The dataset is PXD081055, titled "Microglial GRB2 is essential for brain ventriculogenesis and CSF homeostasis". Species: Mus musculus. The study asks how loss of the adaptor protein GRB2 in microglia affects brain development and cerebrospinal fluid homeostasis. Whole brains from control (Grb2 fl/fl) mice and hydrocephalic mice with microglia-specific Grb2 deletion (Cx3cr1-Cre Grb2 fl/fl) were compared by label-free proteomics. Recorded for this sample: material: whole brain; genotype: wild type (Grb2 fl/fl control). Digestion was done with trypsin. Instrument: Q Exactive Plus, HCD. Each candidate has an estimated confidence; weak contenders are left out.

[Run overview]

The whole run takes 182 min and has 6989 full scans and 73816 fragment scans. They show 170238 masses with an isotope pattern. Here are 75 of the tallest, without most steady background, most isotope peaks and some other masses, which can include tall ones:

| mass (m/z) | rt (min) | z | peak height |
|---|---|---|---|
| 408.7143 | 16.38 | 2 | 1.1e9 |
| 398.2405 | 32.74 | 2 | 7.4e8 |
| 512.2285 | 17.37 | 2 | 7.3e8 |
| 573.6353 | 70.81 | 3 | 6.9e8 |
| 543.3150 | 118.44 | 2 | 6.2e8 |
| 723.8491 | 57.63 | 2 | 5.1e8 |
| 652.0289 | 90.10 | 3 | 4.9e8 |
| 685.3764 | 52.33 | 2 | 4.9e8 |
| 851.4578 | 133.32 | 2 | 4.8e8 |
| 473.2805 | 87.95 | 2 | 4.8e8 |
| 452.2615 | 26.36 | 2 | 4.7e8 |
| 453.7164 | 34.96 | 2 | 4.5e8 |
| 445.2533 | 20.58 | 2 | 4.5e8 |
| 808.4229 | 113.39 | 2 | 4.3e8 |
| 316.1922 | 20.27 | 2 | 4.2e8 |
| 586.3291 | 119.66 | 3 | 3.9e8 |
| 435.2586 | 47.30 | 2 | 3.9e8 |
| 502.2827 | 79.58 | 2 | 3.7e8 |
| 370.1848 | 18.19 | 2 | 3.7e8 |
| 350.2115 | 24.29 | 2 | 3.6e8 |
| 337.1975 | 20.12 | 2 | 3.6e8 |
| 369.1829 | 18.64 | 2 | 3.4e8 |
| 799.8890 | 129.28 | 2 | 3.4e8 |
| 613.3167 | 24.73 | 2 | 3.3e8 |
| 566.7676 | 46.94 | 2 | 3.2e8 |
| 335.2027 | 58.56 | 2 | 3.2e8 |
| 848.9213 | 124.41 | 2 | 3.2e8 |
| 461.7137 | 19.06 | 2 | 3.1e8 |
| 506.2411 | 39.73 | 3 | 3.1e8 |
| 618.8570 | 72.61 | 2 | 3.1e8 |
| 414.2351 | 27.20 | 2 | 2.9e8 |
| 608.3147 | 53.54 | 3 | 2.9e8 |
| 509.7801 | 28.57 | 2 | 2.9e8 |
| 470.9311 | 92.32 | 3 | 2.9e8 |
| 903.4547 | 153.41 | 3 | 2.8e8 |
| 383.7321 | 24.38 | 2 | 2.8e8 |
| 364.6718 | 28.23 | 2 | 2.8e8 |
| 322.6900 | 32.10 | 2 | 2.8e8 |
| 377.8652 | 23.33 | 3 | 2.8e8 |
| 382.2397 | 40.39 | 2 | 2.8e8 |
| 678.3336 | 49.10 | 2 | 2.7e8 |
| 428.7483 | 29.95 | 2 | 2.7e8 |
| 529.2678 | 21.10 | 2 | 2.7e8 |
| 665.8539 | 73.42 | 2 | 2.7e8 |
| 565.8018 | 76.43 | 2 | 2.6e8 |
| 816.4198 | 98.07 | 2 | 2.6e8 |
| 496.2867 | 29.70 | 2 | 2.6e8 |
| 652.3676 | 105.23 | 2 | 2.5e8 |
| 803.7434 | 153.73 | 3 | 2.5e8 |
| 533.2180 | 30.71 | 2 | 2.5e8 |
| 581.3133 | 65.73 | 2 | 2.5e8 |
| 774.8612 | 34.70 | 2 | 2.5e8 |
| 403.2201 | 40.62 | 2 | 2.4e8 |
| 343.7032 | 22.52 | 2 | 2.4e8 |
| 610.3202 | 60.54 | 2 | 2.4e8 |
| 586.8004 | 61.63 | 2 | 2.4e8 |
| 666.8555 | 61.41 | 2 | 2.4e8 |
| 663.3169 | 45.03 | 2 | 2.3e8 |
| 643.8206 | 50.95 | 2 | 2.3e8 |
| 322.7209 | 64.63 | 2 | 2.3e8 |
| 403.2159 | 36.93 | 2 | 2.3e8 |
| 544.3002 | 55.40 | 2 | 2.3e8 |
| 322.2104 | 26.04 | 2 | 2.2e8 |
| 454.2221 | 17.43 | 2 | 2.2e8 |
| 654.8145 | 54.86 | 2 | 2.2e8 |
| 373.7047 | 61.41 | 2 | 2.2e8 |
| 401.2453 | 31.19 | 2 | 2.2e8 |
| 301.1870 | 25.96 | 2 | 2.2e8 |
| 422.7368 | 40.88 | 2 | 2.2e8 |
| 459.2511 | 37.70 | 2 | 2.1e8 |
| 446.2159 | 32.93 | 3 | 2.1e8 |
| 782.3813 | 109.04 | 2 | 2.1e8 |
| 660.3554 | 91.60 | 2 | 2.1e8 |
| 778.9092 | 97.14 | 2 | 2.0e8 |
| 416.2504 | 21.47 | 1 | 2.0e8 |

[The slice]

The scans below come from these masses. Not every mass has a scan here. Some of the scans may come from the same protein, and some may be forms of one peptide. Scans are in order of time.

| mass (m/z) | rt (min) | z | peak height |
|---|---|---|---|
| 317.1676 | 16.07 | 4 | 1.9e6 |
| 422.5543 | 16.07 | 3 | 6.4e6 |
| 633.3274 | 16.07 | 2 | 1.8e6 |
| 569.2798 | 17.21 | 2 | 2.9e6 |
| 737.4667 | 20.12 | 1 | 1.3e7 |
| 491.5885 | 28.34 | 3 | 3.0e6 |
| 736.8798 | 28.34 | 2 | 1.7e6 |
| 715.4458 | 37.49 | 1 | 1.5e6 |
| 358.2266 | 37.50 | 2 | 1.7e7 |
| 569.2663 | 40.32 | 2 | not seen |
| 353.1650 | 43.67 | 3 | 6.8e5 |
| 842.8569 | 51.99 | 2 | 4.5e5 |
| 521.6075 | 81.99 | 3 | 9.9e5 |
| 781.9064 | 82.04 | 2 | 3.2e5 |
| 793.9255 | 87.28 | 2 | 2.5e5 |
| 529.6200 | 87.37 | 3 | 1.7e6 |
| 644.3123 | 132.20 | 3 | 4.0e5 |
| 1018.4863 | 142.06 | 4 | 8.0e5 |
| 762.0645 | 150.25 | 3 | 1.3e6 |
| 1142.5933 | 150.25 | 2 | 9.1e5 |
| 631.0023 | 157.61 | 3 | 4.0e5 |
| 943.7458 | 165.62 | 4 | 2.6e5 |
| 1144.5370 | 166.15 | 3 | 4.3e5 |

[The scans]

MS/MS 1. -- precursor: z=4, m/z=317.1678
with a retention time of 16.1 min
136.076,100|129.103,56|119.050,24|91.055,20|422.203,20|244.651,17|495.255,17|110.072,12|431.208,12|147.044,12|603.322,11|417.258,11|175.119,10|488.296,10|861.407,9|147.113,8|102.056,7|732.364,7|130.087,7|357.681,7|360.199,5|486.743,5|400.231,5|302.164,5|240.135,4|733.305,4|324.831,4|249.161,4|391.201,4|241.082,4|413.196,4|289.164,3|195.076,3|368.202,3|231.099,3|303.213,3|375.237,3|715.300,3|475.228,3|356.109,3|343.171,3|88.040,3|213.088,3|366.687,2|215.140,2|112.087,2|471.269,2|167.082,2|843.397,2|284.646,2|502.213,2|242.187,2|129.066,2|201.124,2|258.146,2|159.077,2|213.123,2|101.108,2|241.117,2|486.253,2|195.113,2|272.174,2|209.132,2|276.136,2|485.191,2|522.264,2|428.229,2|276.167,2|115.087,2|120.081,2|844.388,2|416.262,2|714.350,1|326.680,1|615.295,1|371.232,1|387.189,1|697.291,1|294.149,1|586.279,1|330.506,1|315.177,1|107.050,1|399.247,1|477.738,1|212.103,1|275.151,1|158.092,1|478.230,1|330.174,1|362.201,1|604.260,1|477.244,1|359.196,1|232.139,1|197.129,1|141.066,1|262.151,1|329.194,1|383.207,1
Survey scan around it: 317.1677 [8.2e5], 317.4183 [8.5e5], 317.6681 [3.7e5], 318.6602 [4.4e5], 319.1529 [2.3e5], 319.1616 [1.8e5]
Matches:
- YLKEEDANRK (prob. 99%)
Source protein: Cell adhesion molecule 2 (Cadm2, Q8BLQ9)
Annotated peaks:
| m/z | ion |
|---|---|
| 88.040 | imm D |
| 101.108 | imm K |
| 102.056 | imm E |
| 112.087 | imm R-NH3 |
| 129.103 | y1-H2O+ |
| 130.087 | y1-NH3+ |
| 136.076 | imm Y |
| 147.113 | y1+ |
| 209.132 | y3++ |
| 240.135 | int KE-H2O |
| 242.187 | int LK |
| 244.651 | y4++ |
| 249.161 | a2+ |
| 258.146 | int KE |
| 302.164 | y5++ |
| 303.213 | y2+ |
| 330.506 | y8+++ |
| 357.681 | y6-H2O++ |
| 366.687 | y6++ |
| 368.202 | y9+++ |
| 371.232 | int LKE |
| 387.189 | int KEE |
| 399.247 | y3-H2O+ |
| 400.231 | y3-NH3+ |
| 417.258 | y3+ |
| 422.203 | y7-H2O++ |
| 431.208 | y7++ |
| 471.269 | y4-NH3+ |
| 486.253 | y8-H2O++ |
| 486.743 | y8-NH3++ |
| 488.296 | y4+ |
| 495.255 | y8++ |
| 502.213 | int KEED |
| 603.322 | y5+ |
| 714.350 | y6-H2O+ |
| 732.364 | y6+ |
| 843.397 | y7-H2O+ |
| 844.388 | y7-NH3+ |
| 861.407 | y7+ |

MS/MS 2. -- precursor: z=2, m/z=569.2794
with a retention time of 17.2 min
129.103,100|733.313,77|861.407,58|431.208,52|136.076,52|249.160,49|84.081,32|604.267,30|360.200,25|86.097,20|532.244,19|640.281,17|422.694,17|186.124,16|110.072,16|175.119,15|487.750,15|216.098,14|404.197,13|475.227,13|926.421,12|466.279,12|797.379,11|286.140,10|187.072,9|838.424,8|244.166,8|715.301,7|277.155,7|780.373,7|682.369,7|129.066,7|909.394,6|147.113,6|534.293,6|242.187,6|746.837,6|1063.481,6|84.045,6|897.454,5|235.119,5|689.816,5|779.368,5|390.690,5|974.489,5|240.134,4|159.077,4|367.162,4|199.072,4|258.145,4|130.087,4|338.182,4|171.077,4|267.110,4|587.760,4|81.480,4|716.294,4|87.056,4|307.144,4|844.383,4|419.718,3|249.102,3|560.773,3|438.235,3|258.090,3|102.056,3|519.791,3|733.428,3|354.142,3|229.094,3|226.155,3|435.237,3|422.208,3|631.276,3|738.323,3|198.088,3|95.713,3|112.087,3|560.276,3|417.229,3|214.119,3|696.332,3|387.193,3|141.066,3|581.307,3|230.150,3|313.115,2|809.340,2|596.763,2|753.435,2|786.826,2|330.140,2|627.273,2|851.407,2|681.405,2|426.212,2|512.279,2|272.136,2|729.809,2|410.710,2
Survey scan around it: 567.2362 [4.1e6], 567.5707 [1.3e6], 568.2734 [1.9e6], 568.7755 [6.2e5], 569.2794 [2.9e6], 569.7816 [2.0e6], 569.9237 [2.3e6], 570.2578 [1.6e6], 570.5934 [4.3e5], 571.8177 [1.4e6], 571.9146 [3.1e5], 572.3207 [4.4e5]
Relative to scan 1, the neutral mass is about 128.10 Da lighter. Shifted by that mass: that scan's y2+ to 175.119 (y1+ here), y4+ to 360.200 (y3+ here), y5+ to 475.227 (y4+ here), y6+ to 604.267 (y5+ here), y7+ to 733.313 (y6+ here).
Matches:
- YLKEEDANR (prob. 99%)
Source protein: Cell adhesion molecule 2 (Cadm2, Q8BLQ9)
Annotated peaks:
| m/z | ion |
|---|---|
| 84.045 | imm E-H2O |
| 84.081 | imm K-NH3 |
| 86.097 | imm L/I |
| 87.056 | imm N |
| 102.056 | imm E |
| 112.087 | imm R-NH3 |
| 136.076 | imm Y |
| 159.077 | int DA-CO |
| 175.119 | y1+ |
| 187.072 | int DA |
| 230.150 | int KE-CO |
| 240.134 | int KE-H2O |
| 242.187 | int LK |
| 249.160 | a2+ |
| 258.145 | int KE |
| 272.136 | y2-NH3+ |
| 277.155 | b2+ |
| 360.200 | y3+ |
| 367.162 | y6++ |
| 422.694 | y7-NH3++ |
| 431.208 | y7++ |
| 475.227 | y4+ |
| 487.750 | y8++ |
| 534.293 | b4+ |
| 560.276 | prec-H2O++ |
| 560.773 | prec-NH3++ |
| 604.267 | y5+ |
| 715.301 | y6-H2O+ |
| 733.313 | y6+ |
| 844.383 | y7-NH3+ |
| 861.407 | y7+ |
| 974.489 | y8+ |

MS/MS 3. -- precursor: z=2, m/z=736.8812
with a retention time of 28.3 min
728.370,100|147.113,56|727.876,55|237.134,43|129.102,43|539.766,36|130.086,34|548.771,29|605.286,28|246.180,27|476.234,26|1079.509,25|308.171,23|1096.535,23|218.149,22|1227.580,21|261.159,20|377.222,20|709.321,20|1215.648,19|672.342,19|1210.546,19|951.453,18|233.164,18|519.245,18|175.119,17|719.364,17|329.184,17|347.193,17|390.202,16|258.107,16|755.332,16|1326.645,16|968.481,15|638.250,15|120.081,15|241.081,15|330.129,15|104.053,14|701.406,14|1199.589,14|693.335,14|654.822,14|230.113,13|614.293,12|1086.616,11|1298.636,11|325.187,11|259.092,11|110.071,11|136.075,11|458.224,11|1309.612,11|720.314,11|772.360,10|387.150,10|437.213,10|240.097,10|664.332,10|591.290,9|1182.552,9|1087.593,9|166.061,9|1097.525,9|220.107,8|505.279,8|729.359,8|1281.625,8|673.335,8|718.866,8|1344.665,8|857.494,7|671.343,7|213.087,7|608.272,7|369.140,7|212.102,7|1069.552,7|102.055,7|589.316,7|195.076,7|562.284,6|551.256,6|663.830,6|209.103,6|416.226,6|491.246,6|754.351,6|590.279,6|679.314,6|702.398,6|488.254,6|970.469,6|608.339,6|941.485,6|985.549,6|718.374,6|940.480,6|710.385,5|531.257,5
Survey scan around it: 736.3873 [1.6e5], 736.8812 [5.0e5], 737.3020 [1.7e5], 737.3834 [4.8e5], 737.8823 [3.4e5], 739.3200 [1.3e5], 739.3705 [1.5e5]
Matches:
- QEETQRPVQMVK (prob. 99%)
Source protein: EH domain-containing protein 3 (Ehd3, Q9QXY6)
Annotated peaks:
| m/z | ion |
|---|---|
| 102.055 | imm E |
| 104.053 | imm M |
| 129.102 | y1-H2O+ |
| 130.086 | y1-NH3+ |
| 147.113 | y1+ |
| 230.113 | a2+ |
| 240.097 | b2-H2O+ |
| 241.081 | b2-NH3+ |
| 246.180 | y2+ |
| 258.107 | b2+ |
| 259.092 | int EE |
| 325.187 | int PVQ |
| 369.140 | b3-H2O+ |
| 377.222 | y3+ |
| 387.150 | b3+ |
| 476.234 | b8-NH3++ |
| 488.254 | y4-NH3+ |
| 505.279 | y4+ |
| 539.766 | b9-H2O++ |
| 548.771 | b9++ |
| 605.286 | b10-H2O++ |
| 614.293 | b10++ |
| 654.822 | b11-H2O++ |
| 663.830 | b11++ |
| 664.332 | y11-NH3++ |
| 701.406 | y6+ |
| 727.876 | prec-H2O++ |
| 728.370 | prec-NH3++ |
| 754.351 | b6-H2O+ |
| 755.332 | b6-NH3+ |
| 772.360 | b6+ |
| 857.494 | y7+ |
| 940.480 | a8+ |
| 941.485 | a8+ iso1 |
| 951.453 | b8-NH3+ |
| 968.481 | b8+ |
| 985.549 | y8+ |
| 1079.509 | b9-NH3+ |
| 1086.616 | y9+ |
| 1096.535 | b9+ |
| 1199.589 | a10+ |
| 1210.546 | b10-NH3+ |
| 1215.648 | y10+ |
| 1227.580 | b10+ |
| 1309.612 | b11-NH3+ |
| 1326.645 | b11+ |

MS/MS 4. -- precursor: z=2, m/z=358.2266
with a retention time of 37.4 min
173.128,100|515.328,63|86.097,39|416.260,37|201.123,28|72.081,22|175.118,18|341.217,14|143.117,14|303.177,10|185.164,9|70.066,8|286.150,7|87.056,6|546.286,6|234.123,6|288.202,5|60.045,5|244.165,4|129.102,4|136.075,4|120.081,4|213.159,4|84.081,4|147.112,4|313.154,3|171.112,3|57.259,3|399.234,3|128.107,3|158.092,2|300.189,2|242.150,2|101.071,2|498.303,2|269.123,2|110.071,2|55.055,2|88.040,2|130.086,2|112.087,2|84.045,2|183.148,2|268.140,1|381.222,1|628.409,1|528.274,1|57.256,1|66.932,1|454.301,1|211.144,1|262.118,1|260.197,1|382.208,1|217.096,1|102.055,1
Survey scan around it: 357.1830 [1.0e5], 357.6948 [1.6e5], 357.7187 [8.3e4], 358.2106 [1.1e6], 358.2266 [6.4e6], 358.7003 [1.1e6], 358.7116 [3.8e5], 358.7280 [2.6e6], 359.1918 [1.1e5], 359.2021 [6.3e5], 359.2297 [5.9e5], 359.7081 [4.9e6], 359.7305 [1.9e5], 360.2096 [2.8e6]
Matches:
- SLVLGAR (prob. 98%)
Source protein: Serine palmitoyltransferase 2 (Sptlc2, P97363)
Annotated peaks:
| m/z | ion |
|---|---|
| 60.045 | a1+ |
| 72.081 | imm V |
| 86.097 | imm L/I |
| 112.087 | imm R-NH3 |
| 143.117 | int LG-CO |
| 158.092 | y1-NH3+ |
| 171.112 | int LG |
| 173.128 | a2+ |
| 175.118 | y1+ |
| 185.164 | int LV-CO |
| 201.123 | b2+ |
| 213.159 | int LV |
| 242.150 | int LGA |
| 286.150 | y3-NH3+ |
| 300.189 | b3+ |
| 303.177 | y3+ |
| 341.217 | int VLGA |
| 399.234 | y4-NH3+ |
| 416.260 | y4+ |
| 498.303 | y5-NH3+ |
| 515.328 | y5+ |
| 628.409 | y6+ |

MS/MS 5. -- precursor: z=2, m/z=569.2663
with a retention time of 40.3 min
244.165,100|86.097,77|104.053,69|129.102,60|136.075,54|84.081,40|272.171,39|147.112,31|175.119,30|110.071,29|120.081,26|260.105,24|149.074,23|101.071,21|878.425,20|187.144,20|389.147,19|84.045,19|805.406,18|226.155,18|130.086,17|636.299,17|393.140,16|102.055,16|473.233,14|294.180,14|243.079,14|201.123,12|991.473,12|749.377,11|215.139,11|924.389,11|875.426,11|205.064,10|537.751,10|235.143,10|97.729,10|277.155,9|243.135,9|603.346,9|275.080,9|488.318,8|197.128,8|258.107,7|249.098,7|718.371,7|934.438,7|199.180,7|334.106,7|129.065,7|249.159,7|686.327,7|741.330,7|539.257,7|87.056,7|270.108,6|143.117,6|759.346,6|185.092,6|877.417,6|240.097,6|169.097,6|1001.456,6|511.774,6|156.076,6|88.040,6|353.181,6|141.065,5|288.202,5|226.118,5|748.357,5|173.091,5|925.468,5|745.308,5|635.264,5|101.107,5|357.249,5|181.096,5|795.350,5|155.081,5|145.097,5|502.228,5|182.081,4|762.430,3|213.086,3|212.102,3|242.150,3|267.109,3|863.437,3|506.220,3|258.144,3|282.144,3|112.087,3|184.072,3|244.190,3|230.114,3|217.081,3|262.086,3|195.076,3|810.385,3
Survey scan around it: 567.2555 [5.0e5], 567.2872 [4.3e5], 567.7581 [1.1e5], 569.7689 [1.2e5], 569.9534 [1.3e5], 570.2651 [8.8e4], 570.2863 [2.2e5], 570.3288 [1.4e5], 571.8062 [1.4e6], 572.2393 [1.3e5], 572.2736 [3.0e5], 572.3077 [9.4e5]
Matches:
- MQELYGGDPK (prob. 99%)
Source protein: 17S U2 SnRNP complex component HTATSF1 (Htatsf1, Q8BGC0)
Annotated peaks:
| m/z | ion |
|---|---|
| 84.045 | imm E-H2O |
| 84.081 | imm K-NH3 |
| 86.097 | imm L/I |
| 88.040 | imm D |
| 101.071 | imm Q |
| 101.107 | imm K |
| 102.055 | imm E |
| 104.053 | imm M |
| 129.102 | y1-H2O+ |
| 130.086 | y1-NH3+ |
| 136.075 | imm Y |
| 147.112 | y1+ |
| 226.155 | y2-H2O+ |
| 243.079 | b2-NH3+ |
| 244.165 | y2+ |
| 260.105 | b2+ |
| 270.108 | int GDP |
| 389.147 | b3+ |
| 393.140 | int YGGD |
| 473.233 | y5+ |
| 502.228 | b4+ |
| 636.299 | y6+ |
| 749.377 | y7+ |
| 878.425 | y8+ |
Probable co-eluting peptide: M(+15.99)GESDDSILR/2 at m/z 569.76, with y1+ 175.119, b2+ 205.064, y2+ 288.202, b3+ 334.106, y4+ 488.318, y5+ 603.346, y6+ 718.371, y7+ 805.406, y8+ 934.438

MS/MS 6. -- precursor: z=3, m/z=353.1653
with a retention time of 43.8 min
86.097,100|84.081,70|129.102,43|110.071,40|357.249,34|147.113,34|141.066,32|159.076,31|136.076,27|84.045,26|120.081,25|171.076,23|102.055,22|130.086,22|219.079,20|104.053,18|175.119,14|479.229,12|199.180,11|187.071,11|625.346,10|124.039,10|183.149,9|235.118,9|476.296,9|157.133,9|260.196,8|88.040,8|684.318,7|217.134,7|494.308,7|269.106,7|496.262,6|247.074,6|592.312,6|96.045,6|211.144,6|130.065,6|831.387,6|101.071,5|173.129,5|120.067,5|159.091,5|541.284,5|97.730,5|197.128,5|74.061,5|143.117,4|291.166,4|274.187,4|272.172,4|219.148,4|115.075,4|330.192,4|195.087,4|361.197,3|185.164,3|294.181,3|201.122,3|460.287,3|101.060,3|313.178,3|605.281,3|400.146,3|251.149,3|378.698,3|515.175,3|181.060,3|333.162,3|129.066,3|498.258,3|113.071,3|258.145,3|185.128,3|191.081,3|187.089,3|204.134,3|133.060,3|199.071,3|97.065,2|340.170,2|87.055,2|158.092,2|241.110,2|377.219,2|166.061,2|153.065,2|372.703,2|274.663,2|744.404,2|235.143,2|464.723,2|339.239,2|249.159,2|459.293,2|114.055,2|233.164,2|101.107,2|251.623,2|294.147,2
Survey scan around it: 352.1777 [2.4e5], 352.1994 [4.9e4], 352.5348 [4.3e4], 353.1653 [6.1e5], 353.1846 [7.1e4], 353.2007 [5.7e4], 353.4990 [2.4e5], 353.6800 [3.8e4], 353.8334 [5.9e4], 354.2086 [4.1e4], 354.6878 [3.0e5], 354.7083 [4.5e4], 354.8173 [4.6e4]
Matches:
- GEDMMHPLK (prob. 99%)
Source protein: DnaJ homolog subfamily A member 2 (Dnaja2, Q9QYJ0)
Annotated peaks:
| m/z | ion |
|---|---|
| 74.061 | y1++ |
| 84.045 | imm E-H2O |
| 84.081 | imm K-NH3 |
| 86.097 | imm L/I |
| 88.040 | imm D |
| 101.107 | imm K |
| 102.055 | imm E |
| 104.053 | imm M |
| 110.071 | imm H |
| 129.102 | y1-H2O+ |
| 130.086 | y1-NH3+ |
| 147.113 | y1+ |
| 159.076 | a2+ |
| 187.071 | b2+ |
| 260.196 | y2+ |
| 313.178 | y5++ |
| 339.239 | y3-H2O+ |
| 357.249 | y3+ |
| 378.698 | y6++ |
| 400.146 | int MMH |
| 476.296 | y4-H2O+ |
| 494.308 | y4+ |
| 515.175 | int DMMH |
| 625.346 | y5+ |

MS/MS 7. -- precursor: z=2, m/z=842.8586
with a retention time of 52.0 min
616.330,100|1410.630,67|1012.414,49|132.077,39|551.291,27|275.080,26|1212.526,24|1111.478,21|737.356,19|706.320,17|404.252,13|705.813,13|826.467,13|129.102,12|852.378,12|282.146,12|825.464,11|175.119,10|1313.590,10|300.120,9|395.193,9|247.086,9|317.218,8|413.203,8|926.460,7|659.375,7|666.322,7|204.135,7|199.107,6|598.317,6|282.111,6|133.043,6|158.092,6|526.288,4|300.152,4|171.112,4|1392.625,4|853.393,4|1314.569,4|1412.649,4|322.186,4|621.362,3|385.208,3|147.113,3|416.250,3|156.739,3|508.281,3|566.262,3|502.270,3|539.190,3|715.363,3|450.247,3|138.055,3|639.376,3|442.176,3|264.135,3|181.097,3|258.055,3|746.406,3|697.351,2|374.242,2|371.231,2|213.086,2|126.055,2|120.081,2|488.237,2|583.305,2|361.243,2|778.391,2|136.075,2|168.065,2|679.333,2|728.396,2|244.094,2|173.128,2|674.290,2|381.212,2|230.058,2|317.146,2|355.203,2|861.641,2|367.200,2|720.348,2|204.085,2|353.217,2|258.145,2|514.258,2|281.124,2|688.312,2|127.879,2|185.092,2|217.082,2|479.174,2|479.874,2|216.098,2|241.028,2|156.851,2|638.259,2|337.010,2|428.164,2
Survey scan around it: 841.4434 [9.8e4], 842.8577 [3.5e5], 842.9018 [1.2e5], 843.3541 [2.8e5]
Matches:
- NC(+57.02)PTTVC(+57.02)DADTQFR (prob. 99%)
Source protein: Sortilin-related receptor (Sorl1, O88307)
Annotated peaks:
| m/z | ion |
|---|---|
| 120.081 | imm F |
| 133.043 | imm C(cam) |
| 158.092 | y1-NH3+ |
| 171.112 | int PT-CO |
| 175.119 | y1+ |
| 181.097 | int PT-H2O |
| 199.107 | int PT |
| 217.082 | int DT |
| 247.086 | a2+ |
| 258.055 | b2-NH3+ |
| 275.080 | b2+ |
| 282.146 | int PTT-H2O |
| 300.152 | int PTT |
| 322.186 | y2+ |
| 450.247 | y3+ |
| 551.291 | y4+ |
| 666.322 | y5+ |
| 705.813 | y12++ |
| 706.320 | y12++ iso1 |
| 737.356 | y6+ |
| 852.378 | y7+ |
| 1012.414 | y8+ |
| 1111.478 | y9+ |
| 1212.526 | y10+ |
| 1313.590 | y11+ |
| 1392.625 | y12-H2O+ |
| 1410.630 | y12+ |

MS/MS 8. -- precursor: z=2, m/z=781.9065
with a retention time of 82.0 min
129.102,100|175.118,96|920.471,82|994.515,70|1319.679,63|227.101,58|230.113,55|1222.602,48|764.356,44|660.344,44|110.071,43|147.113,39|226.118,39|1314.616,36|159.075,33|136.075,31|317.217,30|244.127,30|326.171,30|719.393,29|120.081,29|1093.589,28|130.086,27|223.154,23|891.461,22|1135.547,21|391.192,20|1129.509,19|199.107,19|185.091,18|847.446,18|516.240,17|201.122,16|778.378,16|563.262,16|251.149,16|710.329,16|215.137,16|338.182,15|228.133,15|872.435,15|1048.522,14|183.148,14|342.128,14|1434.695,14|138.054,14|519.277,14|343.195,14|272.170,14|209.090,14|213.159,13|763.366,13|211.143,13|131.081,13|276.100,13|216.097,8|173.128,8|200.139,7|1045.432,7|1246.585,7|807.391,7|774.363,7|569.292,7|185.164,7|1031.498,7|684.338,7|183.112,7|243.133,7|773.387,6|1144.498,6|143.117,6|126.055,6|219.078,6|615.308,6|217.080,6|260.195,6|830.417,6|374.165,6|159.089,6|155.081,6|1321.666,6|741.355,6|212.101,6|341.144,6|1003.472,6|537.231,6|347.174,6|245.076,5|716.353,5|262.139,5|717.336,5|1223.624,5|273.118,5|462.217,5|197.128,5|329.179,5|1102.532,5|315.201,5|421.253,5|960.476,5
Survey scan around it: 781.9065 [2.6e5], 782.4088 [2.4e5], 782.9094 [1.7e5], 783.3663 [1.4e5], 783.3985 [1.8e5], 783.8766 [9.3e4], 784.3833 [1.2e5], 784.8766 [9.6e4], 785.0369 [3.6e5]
Matches:
- KDPEVFQTVSDGLK (prob. 99%)
Source protein: EH domain-containing protein 3 (Ehd3, Q9QXY6)
Annotated peaks:
| m/z | ion |
|---|---|
| 120.081 | imm F |
| 129.102 | y1-H2O+ |
| 130.086 | y1-NH3+ |
| 147.113 | y1+ |
| 226.118 | b2-H2O+ |
| 227.101 | b2-NH3+ |
| 244.127 | b2+ |
| 260.195 | y2+ |
| 317.217 | y3+ |
| 326.171 | int PEV |
| 329.179 | int QTV |
| 342.128 | int DPE |
| 519.277 | y5+ |
| 569.292 | b5+ |
| 660.344 | y12++ |
| 716.353 | b6+ |
| 719.393 | y7+ |
| 773.387 | prec-NH3++ |
| 830.417 | y8-NH3+ |
| 847.446 | y8+ |
| 994.515 | y9+ |
| 1093.589 | y10+ |
| 1246.585 | b11+ |
| 1319.679 | y12+ |
| 1434.695 | y13+ |

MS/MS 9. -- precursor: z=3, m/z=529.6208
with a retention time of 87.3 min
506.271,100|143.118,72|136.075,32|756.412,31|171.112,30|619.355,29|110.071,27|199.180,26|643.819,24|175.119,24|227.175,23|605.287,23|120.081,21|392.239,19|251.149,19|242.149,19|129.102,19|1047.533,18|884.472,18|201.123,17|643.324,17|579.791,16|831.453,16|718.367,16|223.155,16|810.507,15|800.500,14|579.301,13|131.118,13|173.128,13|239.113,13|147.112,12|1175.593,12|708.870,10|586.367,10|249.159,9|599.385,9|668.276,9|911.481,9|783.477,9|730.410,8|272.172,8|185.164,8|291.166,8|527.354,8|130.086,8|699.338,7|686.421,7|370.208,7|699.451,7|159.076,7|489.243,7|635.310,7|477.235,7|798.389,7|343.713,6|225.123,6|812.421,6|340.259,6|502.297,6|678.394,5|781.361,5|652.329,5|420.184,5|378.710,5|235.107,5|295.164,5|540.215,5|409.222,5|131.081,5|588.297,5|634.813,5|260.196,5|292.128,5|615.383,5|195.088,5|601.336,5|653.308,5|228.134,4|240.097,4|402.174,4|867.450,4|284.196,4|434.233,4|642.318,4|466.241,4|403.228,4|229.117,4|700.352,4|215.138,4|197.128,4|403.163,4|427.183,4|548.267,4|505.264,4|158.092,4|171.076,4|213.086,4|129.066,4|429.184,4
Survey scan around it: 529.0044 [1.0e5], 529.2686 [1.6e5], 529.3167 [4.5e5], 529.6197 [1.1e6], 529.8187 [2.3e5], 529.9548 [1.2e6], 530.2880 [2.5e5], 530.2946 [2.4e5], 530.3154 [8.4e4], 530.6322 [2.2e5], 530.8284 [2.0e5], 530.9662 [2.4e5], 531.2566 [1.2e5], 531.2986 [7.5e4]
Matches:
- AVLQQYQHLPSFR (prob. 99%)
Source protein: Vacuolar protein sorting-associated protein 51 homolog (Vps51, Q3UVL4)
Annotated peaks:
| m/z | ion |
|---|---|
| 110.071 | imm H |
| 120.081 | imm F |
| 136.075 | imm Y |
| 143.118 | a2+ |
| 158.092 | y1-NH3+ |
| 171.112 | b2+ |
| 175.119 | y1+ |
| 223.155 | int HL-CO |
| 235.107 | int SF |
| 242.149 | int LQ |
| 251.149 | int HL |
| 284.196 | b3+ |
| 292.128 | int QY |
| 370.208 | int LQQ |
| 378.710 | y6++ |
| 409.222 | y3+ |
| 420.184 | int QQY |
| 429.184 | int YQH |
| 489.243 | y4-NH3+ |
| 506.271 | y4+ |
| 579.791 | y9-NH3++ |
| 588.297 | y9++ |
| 619.355 | y5+ |
| 643.324 | y10-H2O++ |
| 643.819 | y10-NH3++ |
| 652.329 | y10++ |
| 700.352 | y11-NH3++ |
| 708.870 | y11++ |
| 756.412 | y6+ |
| 867.450 | y7-NH3+ |
| 884.472 | y7+ |
| 1047.533 | y8+ |
| 1175.593 | y9+ |

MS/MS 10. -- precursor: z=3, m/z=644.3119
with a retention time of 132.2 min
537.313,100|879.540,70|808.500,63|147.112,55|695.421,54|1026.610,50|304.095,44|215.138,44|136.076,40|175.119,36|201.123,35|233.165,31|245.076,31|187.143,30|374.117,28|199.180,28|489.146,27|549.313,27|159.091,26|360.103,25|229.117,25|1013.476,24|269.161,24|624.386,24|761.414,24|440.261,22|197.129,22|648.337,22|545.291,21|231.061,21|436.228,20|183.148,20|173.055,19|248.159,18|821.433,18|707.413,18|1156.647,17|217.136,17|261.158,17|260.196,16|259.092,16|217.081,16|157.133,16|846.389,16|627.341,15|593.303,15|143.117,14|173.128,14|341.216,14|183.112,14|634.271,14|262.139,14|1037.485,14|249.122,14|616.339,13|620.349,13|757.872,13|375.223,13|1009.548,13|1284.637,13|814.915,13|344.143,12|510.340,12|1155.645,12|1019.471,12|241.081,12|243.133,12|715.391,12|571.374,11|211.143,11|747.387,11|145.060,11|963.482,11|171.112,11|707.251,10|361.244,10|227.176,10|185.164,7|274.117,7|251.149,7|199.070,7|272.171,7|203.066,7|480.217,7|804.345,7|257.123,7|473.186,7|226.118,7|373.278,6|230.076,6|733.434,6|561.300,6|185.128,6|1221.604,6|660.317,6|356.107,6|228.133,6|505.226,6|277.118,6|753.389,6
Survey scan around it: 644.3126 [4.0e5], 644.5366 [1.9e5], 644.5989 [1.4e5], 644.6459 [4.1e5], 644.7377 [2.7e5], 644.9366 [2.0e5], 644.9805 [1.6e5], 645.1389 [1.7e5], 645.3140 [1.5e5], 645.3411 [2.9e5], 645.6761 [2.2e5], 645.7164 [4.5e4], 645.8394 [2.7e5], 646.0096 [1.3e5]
Matches:
- DGMLDDEEFALANHLIK (prob. 99%)
Source protein: EH domain-containing protein 3 (Ehd3, Q9QXY6)
Annotated peaks:
| m/z | ion |
|---|---|
| 145.060 | a2+ |
| 147.112 | y1+ |
| 173.055 | b2+ |
| 187.143 | y3++ |
| 260.196 | y2+ |
| 304.095 | b3+ |
| 344.143 | int LDD |
| 356.107 | int DEE-H2O |
| 360.103 | int DDE |
| 373.278 | y3+ |
| 374.117 | int DEE |
| 436.228 | int LANH |
| 473.186 | int LDDE |
| 489.146 | int DDEE |
| 510.340 | y4+ |
| 624.386 | y5+ |
| 695.421 | y6+ |
| 757.872 | y13++ |
| 808.500 | y7+ |
| 879.540 | y8+ |
| 1026.610 | y9+ |
| 1155.645 | y10+ |
| 1156.647 | y10+ iso1 |

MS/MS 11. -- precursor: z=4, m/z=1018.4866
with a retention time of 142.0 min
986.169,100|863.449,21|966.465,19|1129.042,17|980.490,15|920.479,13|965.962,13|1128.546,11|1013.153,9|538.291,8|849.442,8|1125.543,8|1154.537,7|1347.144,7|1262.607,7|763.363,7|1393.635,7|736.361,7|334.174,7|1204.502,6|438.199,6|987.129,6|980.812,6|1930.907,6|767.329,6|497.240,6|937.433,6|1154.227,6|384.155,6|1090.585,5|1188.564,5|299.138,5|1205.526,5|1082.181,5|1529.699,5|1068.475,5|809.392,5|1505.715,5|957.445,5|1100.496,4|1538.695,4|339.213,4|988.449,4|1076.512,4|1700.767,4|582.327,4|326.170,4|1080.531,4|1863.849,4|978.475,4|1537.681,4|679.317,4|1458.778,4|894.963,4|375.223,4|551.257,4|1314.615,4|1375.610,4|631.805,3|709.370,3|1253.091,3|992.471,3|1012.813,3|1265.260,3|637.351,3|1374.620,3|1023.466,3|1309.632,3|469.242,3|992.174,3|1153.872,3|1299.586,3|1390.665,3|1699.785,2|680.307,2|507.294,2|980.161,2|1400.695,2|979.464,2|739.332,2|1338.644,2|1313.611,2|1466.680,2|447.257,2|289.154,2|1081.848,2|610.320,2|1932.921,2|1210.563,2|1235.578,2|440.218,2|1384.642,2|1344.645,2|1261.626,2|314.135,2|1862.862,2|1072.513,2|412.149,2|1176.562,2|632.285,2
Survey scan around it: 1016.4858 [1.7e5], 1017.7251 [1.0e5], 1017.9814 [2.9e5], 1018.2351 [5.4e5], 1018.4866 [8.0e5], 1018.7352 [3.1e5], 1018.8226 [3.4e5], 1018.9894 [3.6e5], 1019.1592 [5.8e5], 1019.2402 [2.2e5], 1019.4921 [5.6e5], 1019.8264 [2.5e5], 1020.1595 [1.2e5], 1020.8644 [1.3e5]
Matches:
- LYYGLSEGEVAGHPAGPDPLDPTDLNGAHFDPEVYLDK as its M+2 isotope (prob. 90%)
Source protein: Vacuolar protein sorting-associated protein 51 homolog (Vps51, Q3UVL4)
Annotated peaks:
| m/z | ion |
|---|---|
| 314.135 | int DPT |
| 326.170 | int DPL |
| 334.174 | int YGL |
| 375.223 | y3+ |
| 384.155 | int YYG |
| 438.199 | int PAGPD |
| 440.218 | b3+ |
| 469.242 | a4+ |
| 497.240 | b4+ |
| 538.291 | y4+ |
| 582.327 | a5+ |
| 610.320 | b5+ |
| 631.805 | y10++ |
| 637.351 | y5+ |
| 809.392 | y14++ |
| 863.449 | y7+ |
| 957.445 | y17-NH3++ |
| 965.962 | y17++ |
| 966.465 | y17++ iso1 |
| 978.475 | y8+ |
| 1023.466 | y18++ |
| 1081.848 | y31+++ |
| 1082.181 | y31+++ iso1 |
| 1125.543 | y9+ |
| 1128.546 | y20++ |
| 1129.042 | y20++ iso1 |
| 1153.872 | y33+++ |
| 1210.563 | y35+++ |
| 1262.607 | y10+ |
| 1338.644 | y25-NH3++ |
| 1347.144 | y25++ |
| 1390.665 | y12+ |
| 1537.681 | b30-NH3++ |
| 1930.907 | y17+ |

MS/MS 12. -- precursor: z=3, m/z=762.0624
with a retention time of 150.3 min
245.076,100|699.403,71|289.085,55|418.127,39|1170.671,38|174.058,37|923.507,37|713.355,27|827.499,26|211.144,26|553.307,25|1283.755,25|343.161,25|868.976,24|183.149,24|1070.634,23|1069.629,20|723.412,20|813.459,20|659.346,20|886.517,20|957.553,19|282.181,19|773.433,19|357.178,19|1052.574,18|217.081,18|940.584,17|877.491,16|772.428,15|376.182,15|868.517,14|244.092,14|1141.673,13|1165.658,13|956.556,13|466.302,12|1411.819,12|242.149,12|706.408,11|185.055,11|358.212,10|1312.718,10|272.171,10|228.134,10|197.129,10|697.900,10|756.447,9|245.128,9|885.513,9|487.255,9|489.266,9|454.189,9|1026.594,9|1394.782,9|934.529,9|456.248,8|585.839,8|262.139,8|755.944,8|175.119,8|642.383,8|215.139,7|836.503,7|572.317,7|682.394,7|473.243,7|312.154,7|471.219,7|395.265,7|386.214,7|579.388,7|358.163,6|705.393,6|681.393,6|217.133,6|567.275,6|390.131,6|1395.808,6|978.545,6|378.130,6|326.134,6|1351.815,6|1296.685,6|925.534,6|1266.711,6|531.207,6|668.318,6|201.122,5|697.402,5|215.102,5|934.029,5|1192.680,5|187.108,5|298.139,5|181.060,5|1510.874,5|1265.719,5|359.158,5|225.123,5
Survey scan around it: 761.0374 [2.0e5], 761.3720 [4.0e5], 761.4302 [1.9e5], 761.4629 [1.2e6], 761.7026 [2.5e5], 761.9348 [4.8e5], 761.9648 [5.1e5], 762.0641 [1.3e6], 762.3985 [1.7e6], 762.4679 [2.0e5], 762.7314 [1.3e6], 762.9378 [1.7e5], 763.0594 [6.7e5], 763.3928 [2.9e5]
Matches:
- (+42.01)-MDELQDVQLTEIKPLLNDK (prob. 99%)
Source protein: Protein NDRG3 (Ndrg3, Q9QYF9)
Annotated peaks:
| m/z | ion |
|---|---|
| 174.058 | b1+ |
| 262.139 | y2+ |
| 289.085 | b2+ |
| 343.161 | int QDV |
| 357.178 | int LQD |
| 358.163 | int DEL |
| 359.158 | y3-NH3+ |
| 376.182 | y3+ |
| 390.131 | a3+ |
| 418.127 | b3+ |
| 456.248 | int LQDV |
| 471.219 | int QDVQ |
| 489.266 | y4+ |
| 531.207 | b4+ |
| 585.839 | y10++ |
| 642.383 | y11++ |
| 681.393 | y6-H2O+ |
| 697.402 | y12-H2O++ |
| 697.900 | y12-NH3++ |
| 699.403 | y6+ |
| 706.408 | y12++ |
| 755.944 | y13++ |
| 756.447 | y13++ iso1 |
| 813.459 | y14++ |
| 827.499 | y7+ |
| 868.976 | y15-NH3++ |
| 877.491 | y15++ |
| 934.029 | y16++ |
| 934.529 | y16++ iso1 |
| 940.584 | y8+ |
| 1069.629 | y9+ |
| 1070.634 | y9+ iso1 |
| 1170.671 | y10+ |
| 1283.755 | y11+ |
| 1394.782 | y12-NH3+ |
| 1411.819 | y12+ |
| 1510.874 | y13+ |

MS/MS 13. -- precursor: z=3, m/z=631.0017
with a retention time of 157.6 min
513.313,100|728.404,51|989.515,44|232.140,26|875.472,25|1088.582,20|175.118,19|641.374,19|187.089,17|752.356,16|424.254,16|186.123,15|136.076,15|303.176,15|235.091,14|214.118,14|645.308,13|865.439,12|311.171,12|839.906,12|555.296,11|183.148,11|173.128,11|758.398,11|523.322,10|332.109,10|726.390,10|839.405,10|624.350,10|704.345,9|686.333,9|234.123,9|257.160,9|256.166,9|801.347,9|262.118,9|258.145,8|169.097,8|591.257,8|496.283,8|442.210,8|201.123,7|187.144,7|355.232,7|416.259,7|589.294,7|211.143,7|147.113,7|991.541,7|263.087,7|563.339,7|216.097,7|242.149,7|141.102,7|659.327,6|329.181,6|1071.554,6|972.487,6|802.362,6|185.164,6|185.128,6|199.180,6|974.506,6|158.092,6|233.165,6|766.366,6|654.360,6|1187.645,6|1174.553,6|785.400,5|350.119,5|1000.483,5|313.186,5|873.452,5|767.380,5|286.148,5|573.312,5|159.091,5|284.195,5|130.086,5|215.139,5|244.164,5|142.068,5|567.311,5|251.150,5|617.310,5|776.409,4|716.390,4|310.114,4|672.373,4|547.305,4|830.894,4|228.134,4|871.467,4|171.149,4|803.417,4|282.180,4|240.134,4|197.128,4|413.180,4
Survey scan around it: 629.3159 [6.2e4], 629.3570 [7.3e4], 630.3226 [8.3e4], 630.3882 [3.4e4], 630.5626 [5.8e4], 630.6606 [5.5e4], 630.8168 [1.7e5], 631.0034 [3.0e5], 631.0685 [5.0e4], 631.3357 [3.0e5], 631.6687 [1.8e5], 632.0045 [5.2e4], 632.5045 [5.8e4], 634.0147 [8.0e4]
Matches:
- MMSVAALVVNFSQPIAGR (prob. 99%)
Source protein: Neurolysin, mitochondrial (Nln, Q91YP2)
Annotated peaks:
| m/z | ion |
|---|---|
| 158.092 | y1-NH3+ |
| 175.118 | y1+ |
| 183.148 | int PI-CO |
| 185.128 | int AL |
| 186.123 | int VN-CO |
| 211.143 | int PI |
| 214.118 | int VN |
| 216.097 | int SQ |
| 232.140 | y2+ |
| 234.123 | int NF-CO |
| 235.091 | a2+ |
| 240.134 | int SVA-H2O |
| 242.149 | int VAA |
| 256.166 | int AAL |
| 257.160 | y5++ |
| 258.145 | int SVA |
| 262.118 | int NF |
| 263.087 | b2+ |
| 282.180 | int PIA |
| 284.195 | int ALV |
| 286.148 | y3-NH3+ |
| 303.176 | y3+ |
| 313.186 | int VVN |
| 329.181 | int SVAA |
| 332.109 | b3-H2O+ |
| 350.119 | b3+ |
| 355.232 | int VAAL |
| 416.259 | y4+ |
| 496.283 | y5-NH3+ |
| 513.313 | y5+ |
| 591.257 | b6+ |
| 624.350 | y6-NH3+ |
| 641.374 | y6+ |
| 686.333 | b7-H2O+ |
| 704.345 | b7+ |
| 728.404 | y7+ |
| 785.400 | b8-H2O+ |
| 803.417 | b8+ |
| 871.467 | y17-H2O++ |
| 875.472 | y8+ |
| 972.487 | y9-NH3+ |
| 989.515 | y9+ |
| 1071.554 | y10-NH3+ |
| 1088.582 | y10+ |
| 1187.645 | y11+ |

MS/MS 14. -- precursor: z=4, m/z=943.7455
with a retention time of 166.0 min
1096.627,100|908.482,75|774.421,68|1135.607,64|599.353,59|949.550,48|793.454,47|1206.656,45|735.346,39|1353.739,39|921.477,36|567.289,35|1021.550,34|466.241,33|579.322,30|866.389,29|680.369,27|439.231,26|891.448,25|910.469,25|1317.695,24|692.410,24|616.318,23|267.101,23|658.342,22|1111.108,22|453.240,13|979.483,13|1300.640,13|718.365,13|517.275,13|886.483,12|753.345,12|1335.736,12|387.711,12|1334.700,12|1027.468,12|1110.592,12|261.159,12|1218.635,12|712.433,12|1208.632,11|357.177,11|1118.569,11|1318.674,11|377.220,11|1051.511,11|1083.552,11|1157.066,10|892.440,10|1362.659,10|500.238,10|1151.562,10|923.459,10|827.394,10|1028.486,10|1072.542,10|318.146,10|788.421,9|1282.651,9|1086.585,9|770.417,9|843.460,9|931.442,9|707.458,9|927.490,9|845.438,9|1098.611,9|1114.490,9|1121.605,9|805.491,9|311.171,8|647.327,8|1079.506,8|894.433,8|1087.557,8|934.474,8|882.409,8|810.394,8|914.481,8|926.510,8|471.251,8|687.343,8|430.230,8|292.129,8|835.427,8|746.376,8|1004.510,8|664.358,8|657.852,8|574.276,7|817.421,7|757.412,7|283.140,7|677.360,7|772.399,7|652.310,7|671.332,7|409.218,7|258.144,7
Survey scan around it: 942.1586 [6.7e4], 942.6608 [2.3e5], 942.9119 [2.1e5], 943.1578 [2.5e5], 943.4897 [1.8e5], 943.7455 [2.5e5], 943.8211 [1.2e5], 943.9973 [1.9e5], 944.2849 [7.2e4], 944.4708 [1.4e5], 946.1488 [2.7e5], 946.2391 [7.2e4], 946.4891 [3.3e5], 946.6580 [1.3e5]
Matches:
- LSGFTTNIVDIILAHHFGQEELQANLDLIQTYR as its M+2 isotope (prob. 80%)
- LSGFTTN(+0.98)IVDIILAHHFGQEELQANLDLIQTYR as its M+1 isotope (prob. 10%)
The extra dalton could be deamidation or an isotope peak.
Source protein: Protein NDRG3 (Ndrg3, Q9QYF9)
Annotated peaks for the first candidate:
| m/z | ion |
|---|---|
| 258.144 | b3+ |
| 292.129 | int SGF |
| 430.230 | int TTNI |
| 439.231 | y3+ |
| 567.289 | y4+ |
| 680.369 | y5+ |
| 793.454 | y6+ |
| 891.448 | y7-NH3+ |
| 908.482 | y7+ |
| 1021.550 | y8+ |
| 1118.569 | y9-NH3+ |
| 1135.607 | y9+ |
| 1206.656 | y10+ |
| 1218.635 | b22++ |
| 1282.651 | b23++ |
| 1317.695 | y11-NH3+ |
| 1334.700 | y11+ |

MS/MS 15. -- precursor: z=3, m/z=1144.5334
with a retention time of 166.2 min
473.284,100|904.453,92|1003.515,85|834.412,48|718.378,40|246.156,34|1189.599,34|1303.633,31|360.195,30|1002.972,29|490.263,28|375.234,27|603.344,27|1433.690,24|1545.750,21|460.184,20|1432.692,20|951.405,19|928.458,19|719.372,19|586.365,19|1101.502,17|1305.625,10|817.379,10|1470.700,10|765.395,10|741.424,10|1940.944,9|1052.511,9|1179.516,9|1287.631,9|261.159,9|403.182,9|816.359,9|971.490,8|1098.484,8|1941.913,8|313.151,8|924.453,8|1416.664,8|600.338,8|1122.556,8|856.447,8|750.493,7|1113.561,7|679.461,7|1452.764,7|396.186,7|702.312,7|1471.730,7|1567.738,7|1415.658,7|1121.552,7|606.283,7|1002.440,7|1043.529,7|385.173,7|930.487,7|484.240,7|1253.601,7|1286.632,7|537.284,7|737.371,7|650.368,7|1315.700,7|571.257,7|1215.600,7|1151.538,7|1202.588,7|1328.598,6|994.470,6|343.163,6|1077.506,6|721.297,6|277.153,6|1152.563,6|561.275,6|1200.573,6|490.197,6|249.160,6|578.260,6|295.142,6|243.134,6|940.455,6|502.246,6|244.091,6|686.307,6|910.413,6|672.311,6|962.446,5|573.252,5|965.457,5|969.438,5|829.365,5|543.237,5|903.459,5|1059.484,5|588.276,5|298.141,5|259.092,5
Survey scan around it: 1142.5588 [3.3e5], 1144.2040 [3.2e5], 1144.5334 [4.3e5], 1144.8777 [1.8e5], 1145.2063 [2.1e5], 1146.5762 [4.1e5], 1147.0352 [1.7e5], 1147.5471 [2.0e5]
Matches:
- FSGTNVETDFVEVPSQM(+15.99)LENWVWDIDSLR as its M+2 isotope (prob. 98%)
Source protein: Neurolysin, mitochondrial (Nln, Q91YP2)
Annotated peaks:
| m/z | ion |
|---|---|
| 295.142 | int PSQ-H2O |
| 313.151 | int PSQ |
| 343.163 | int NVE |
| 375.234 | y3+ |
| 460.184 | int PSQM(+15.99) |
| 490.197 | b5-NH3+ |
| 490.263 | y4+ |
| 588.276 | b6-H2O+ |
| 603.344 | y5+ |
| 606.283 | b6+ |
| 702.312 | int PSQM(+15.99)LE |
| 718.378 | y6+ |
| 904.453 | y7+ |
| 951.405 | b9+ |
| 994.470 | y16-NH3++ |
| 1002.972 | y16++ |
| 1003.515 | y8+ |
| 1052.511 | y17++ |
| 1098.484 | b10+ |
| 1179.516 | b11-H2O+ |
| 1189.599 | y9+ |
| 1286.632 | y10-NH3+ |
| 1287.631 | y10-NH3+ iso1 |
| 1303.633 | y10+ |
| 1415.658 | y11-NH3+ |
| 1416.664 | y11-NH3+ iso1 |
| 1432.692 | y11+ |
| 1433.690 | y11+ iso1 |
| 1545.750 | y12+ |
| 1940.944 | y16-CH4SO+ |

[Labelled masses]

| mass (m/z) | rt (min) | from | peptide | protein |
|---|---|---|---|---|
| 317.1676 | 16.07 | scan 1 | YLKEEDANRK | Cadm2 |
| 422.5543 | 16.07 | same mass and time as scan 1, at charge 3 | YLKEEDANRK | Cadm2 |
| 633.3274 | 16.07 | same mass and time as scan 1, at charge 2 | YLKEEDANRK | Cadm2 |
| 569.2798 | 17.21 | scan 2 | YLKEEDANR | Cadm2 |
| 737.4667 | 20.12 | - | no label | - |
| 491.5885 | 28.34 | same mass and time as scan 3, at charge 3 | QEETQRPVQMVK | Ehd3 |
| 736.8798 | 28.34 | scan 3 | QEETQRPVQMVK | Ehd3 |
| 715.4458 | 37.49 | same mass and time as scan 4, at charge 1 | SLVLGAR | Sptlc2 |
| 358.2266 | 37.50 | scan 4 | SLVLGAR | Sptlc2 |
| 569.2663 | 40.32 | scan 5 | MQELYGGDPK | Htatsf1 |
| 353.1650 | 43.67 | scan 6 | GEDMMHPLK | Dnaja2 |
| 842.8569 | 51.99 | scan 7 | NC(+57.02)PTTVC(+57.02)DADTQFR | Sorl1 |
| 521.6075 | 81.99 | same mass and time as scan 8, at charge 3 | KDPEVFQTVSDGLK | Ehd3 |
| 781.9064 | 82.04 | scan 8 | KDPEVFQTVSDGLK | Ehd3 |
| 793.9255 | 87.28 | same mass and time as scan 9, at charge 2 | AVLQQYQHLPSFR | Vps51 |
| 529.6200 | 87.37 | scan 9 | AVLQQYQHLPSFR | Vps51 |
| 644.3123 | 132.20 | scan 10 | DGMLDDEEFALANHLIK | Ehd3 |
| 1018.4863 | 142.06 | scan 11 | LYYGLSEGEVAGHPAGPDPLDPTDLNGAHFDPEVYLDK as its M+2 isotope | Vps51 |
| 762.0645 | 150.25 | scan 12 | (+42.01)-MDELQDVQLTEIKPLLNDK | Ndrg3 |
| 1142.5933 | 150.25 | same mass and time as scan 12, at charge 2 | (+42.01)-MDELQDVQLTEIKPLLNDK | Ndrg3 |
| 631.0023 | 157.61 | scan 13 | MMSVAALVVNFSQPIAGR | Nln |
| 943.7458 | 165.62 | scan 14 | LSGFTTNIVDIILAHHFGQEELQANLDLIQTYR as its M+2 isotope (uncertain) | Ndrg3 |
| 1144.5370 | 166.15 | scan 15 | FSGTNVETDFVEVPSQM(+15.99)LENWVWDIDSLR as its M+2 isotope | Nln |

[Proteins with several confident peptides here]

- Scans 1 and 2: 2 peptides of Cell adhesion molecule 2 (Cadm2, Q8BLQ9). These scans cover residues 171-180 of its 435 residues.
- Scans 3, 8 and 10: 3 peptides of EH domain-containing protein 3 (Ehd3, Q9QXY6). These scans cover residues 13-26, 399-410 and 493-509 of its 535 residues.
- Scans 9 and 11: 2 peptides of Vacuolar protein sorting-associated protein 51 homolog (Vps51, Q3UVL4). These scans cover residues 39-76 and 208-220 of its 782 residues.
- Scans 12 and 14: 2 peptides of Protein NDRG3 (Ndrg3, Q9QYF9). These scans cover residues 1-19 and 178-210 of its 375 residues.
- Scans 13 and 15: 2 peptides of Neurolysin, mitochondrial (Nln, Q91YP2). These scans cover residues 466-483 and 515-543 of its 704 residues.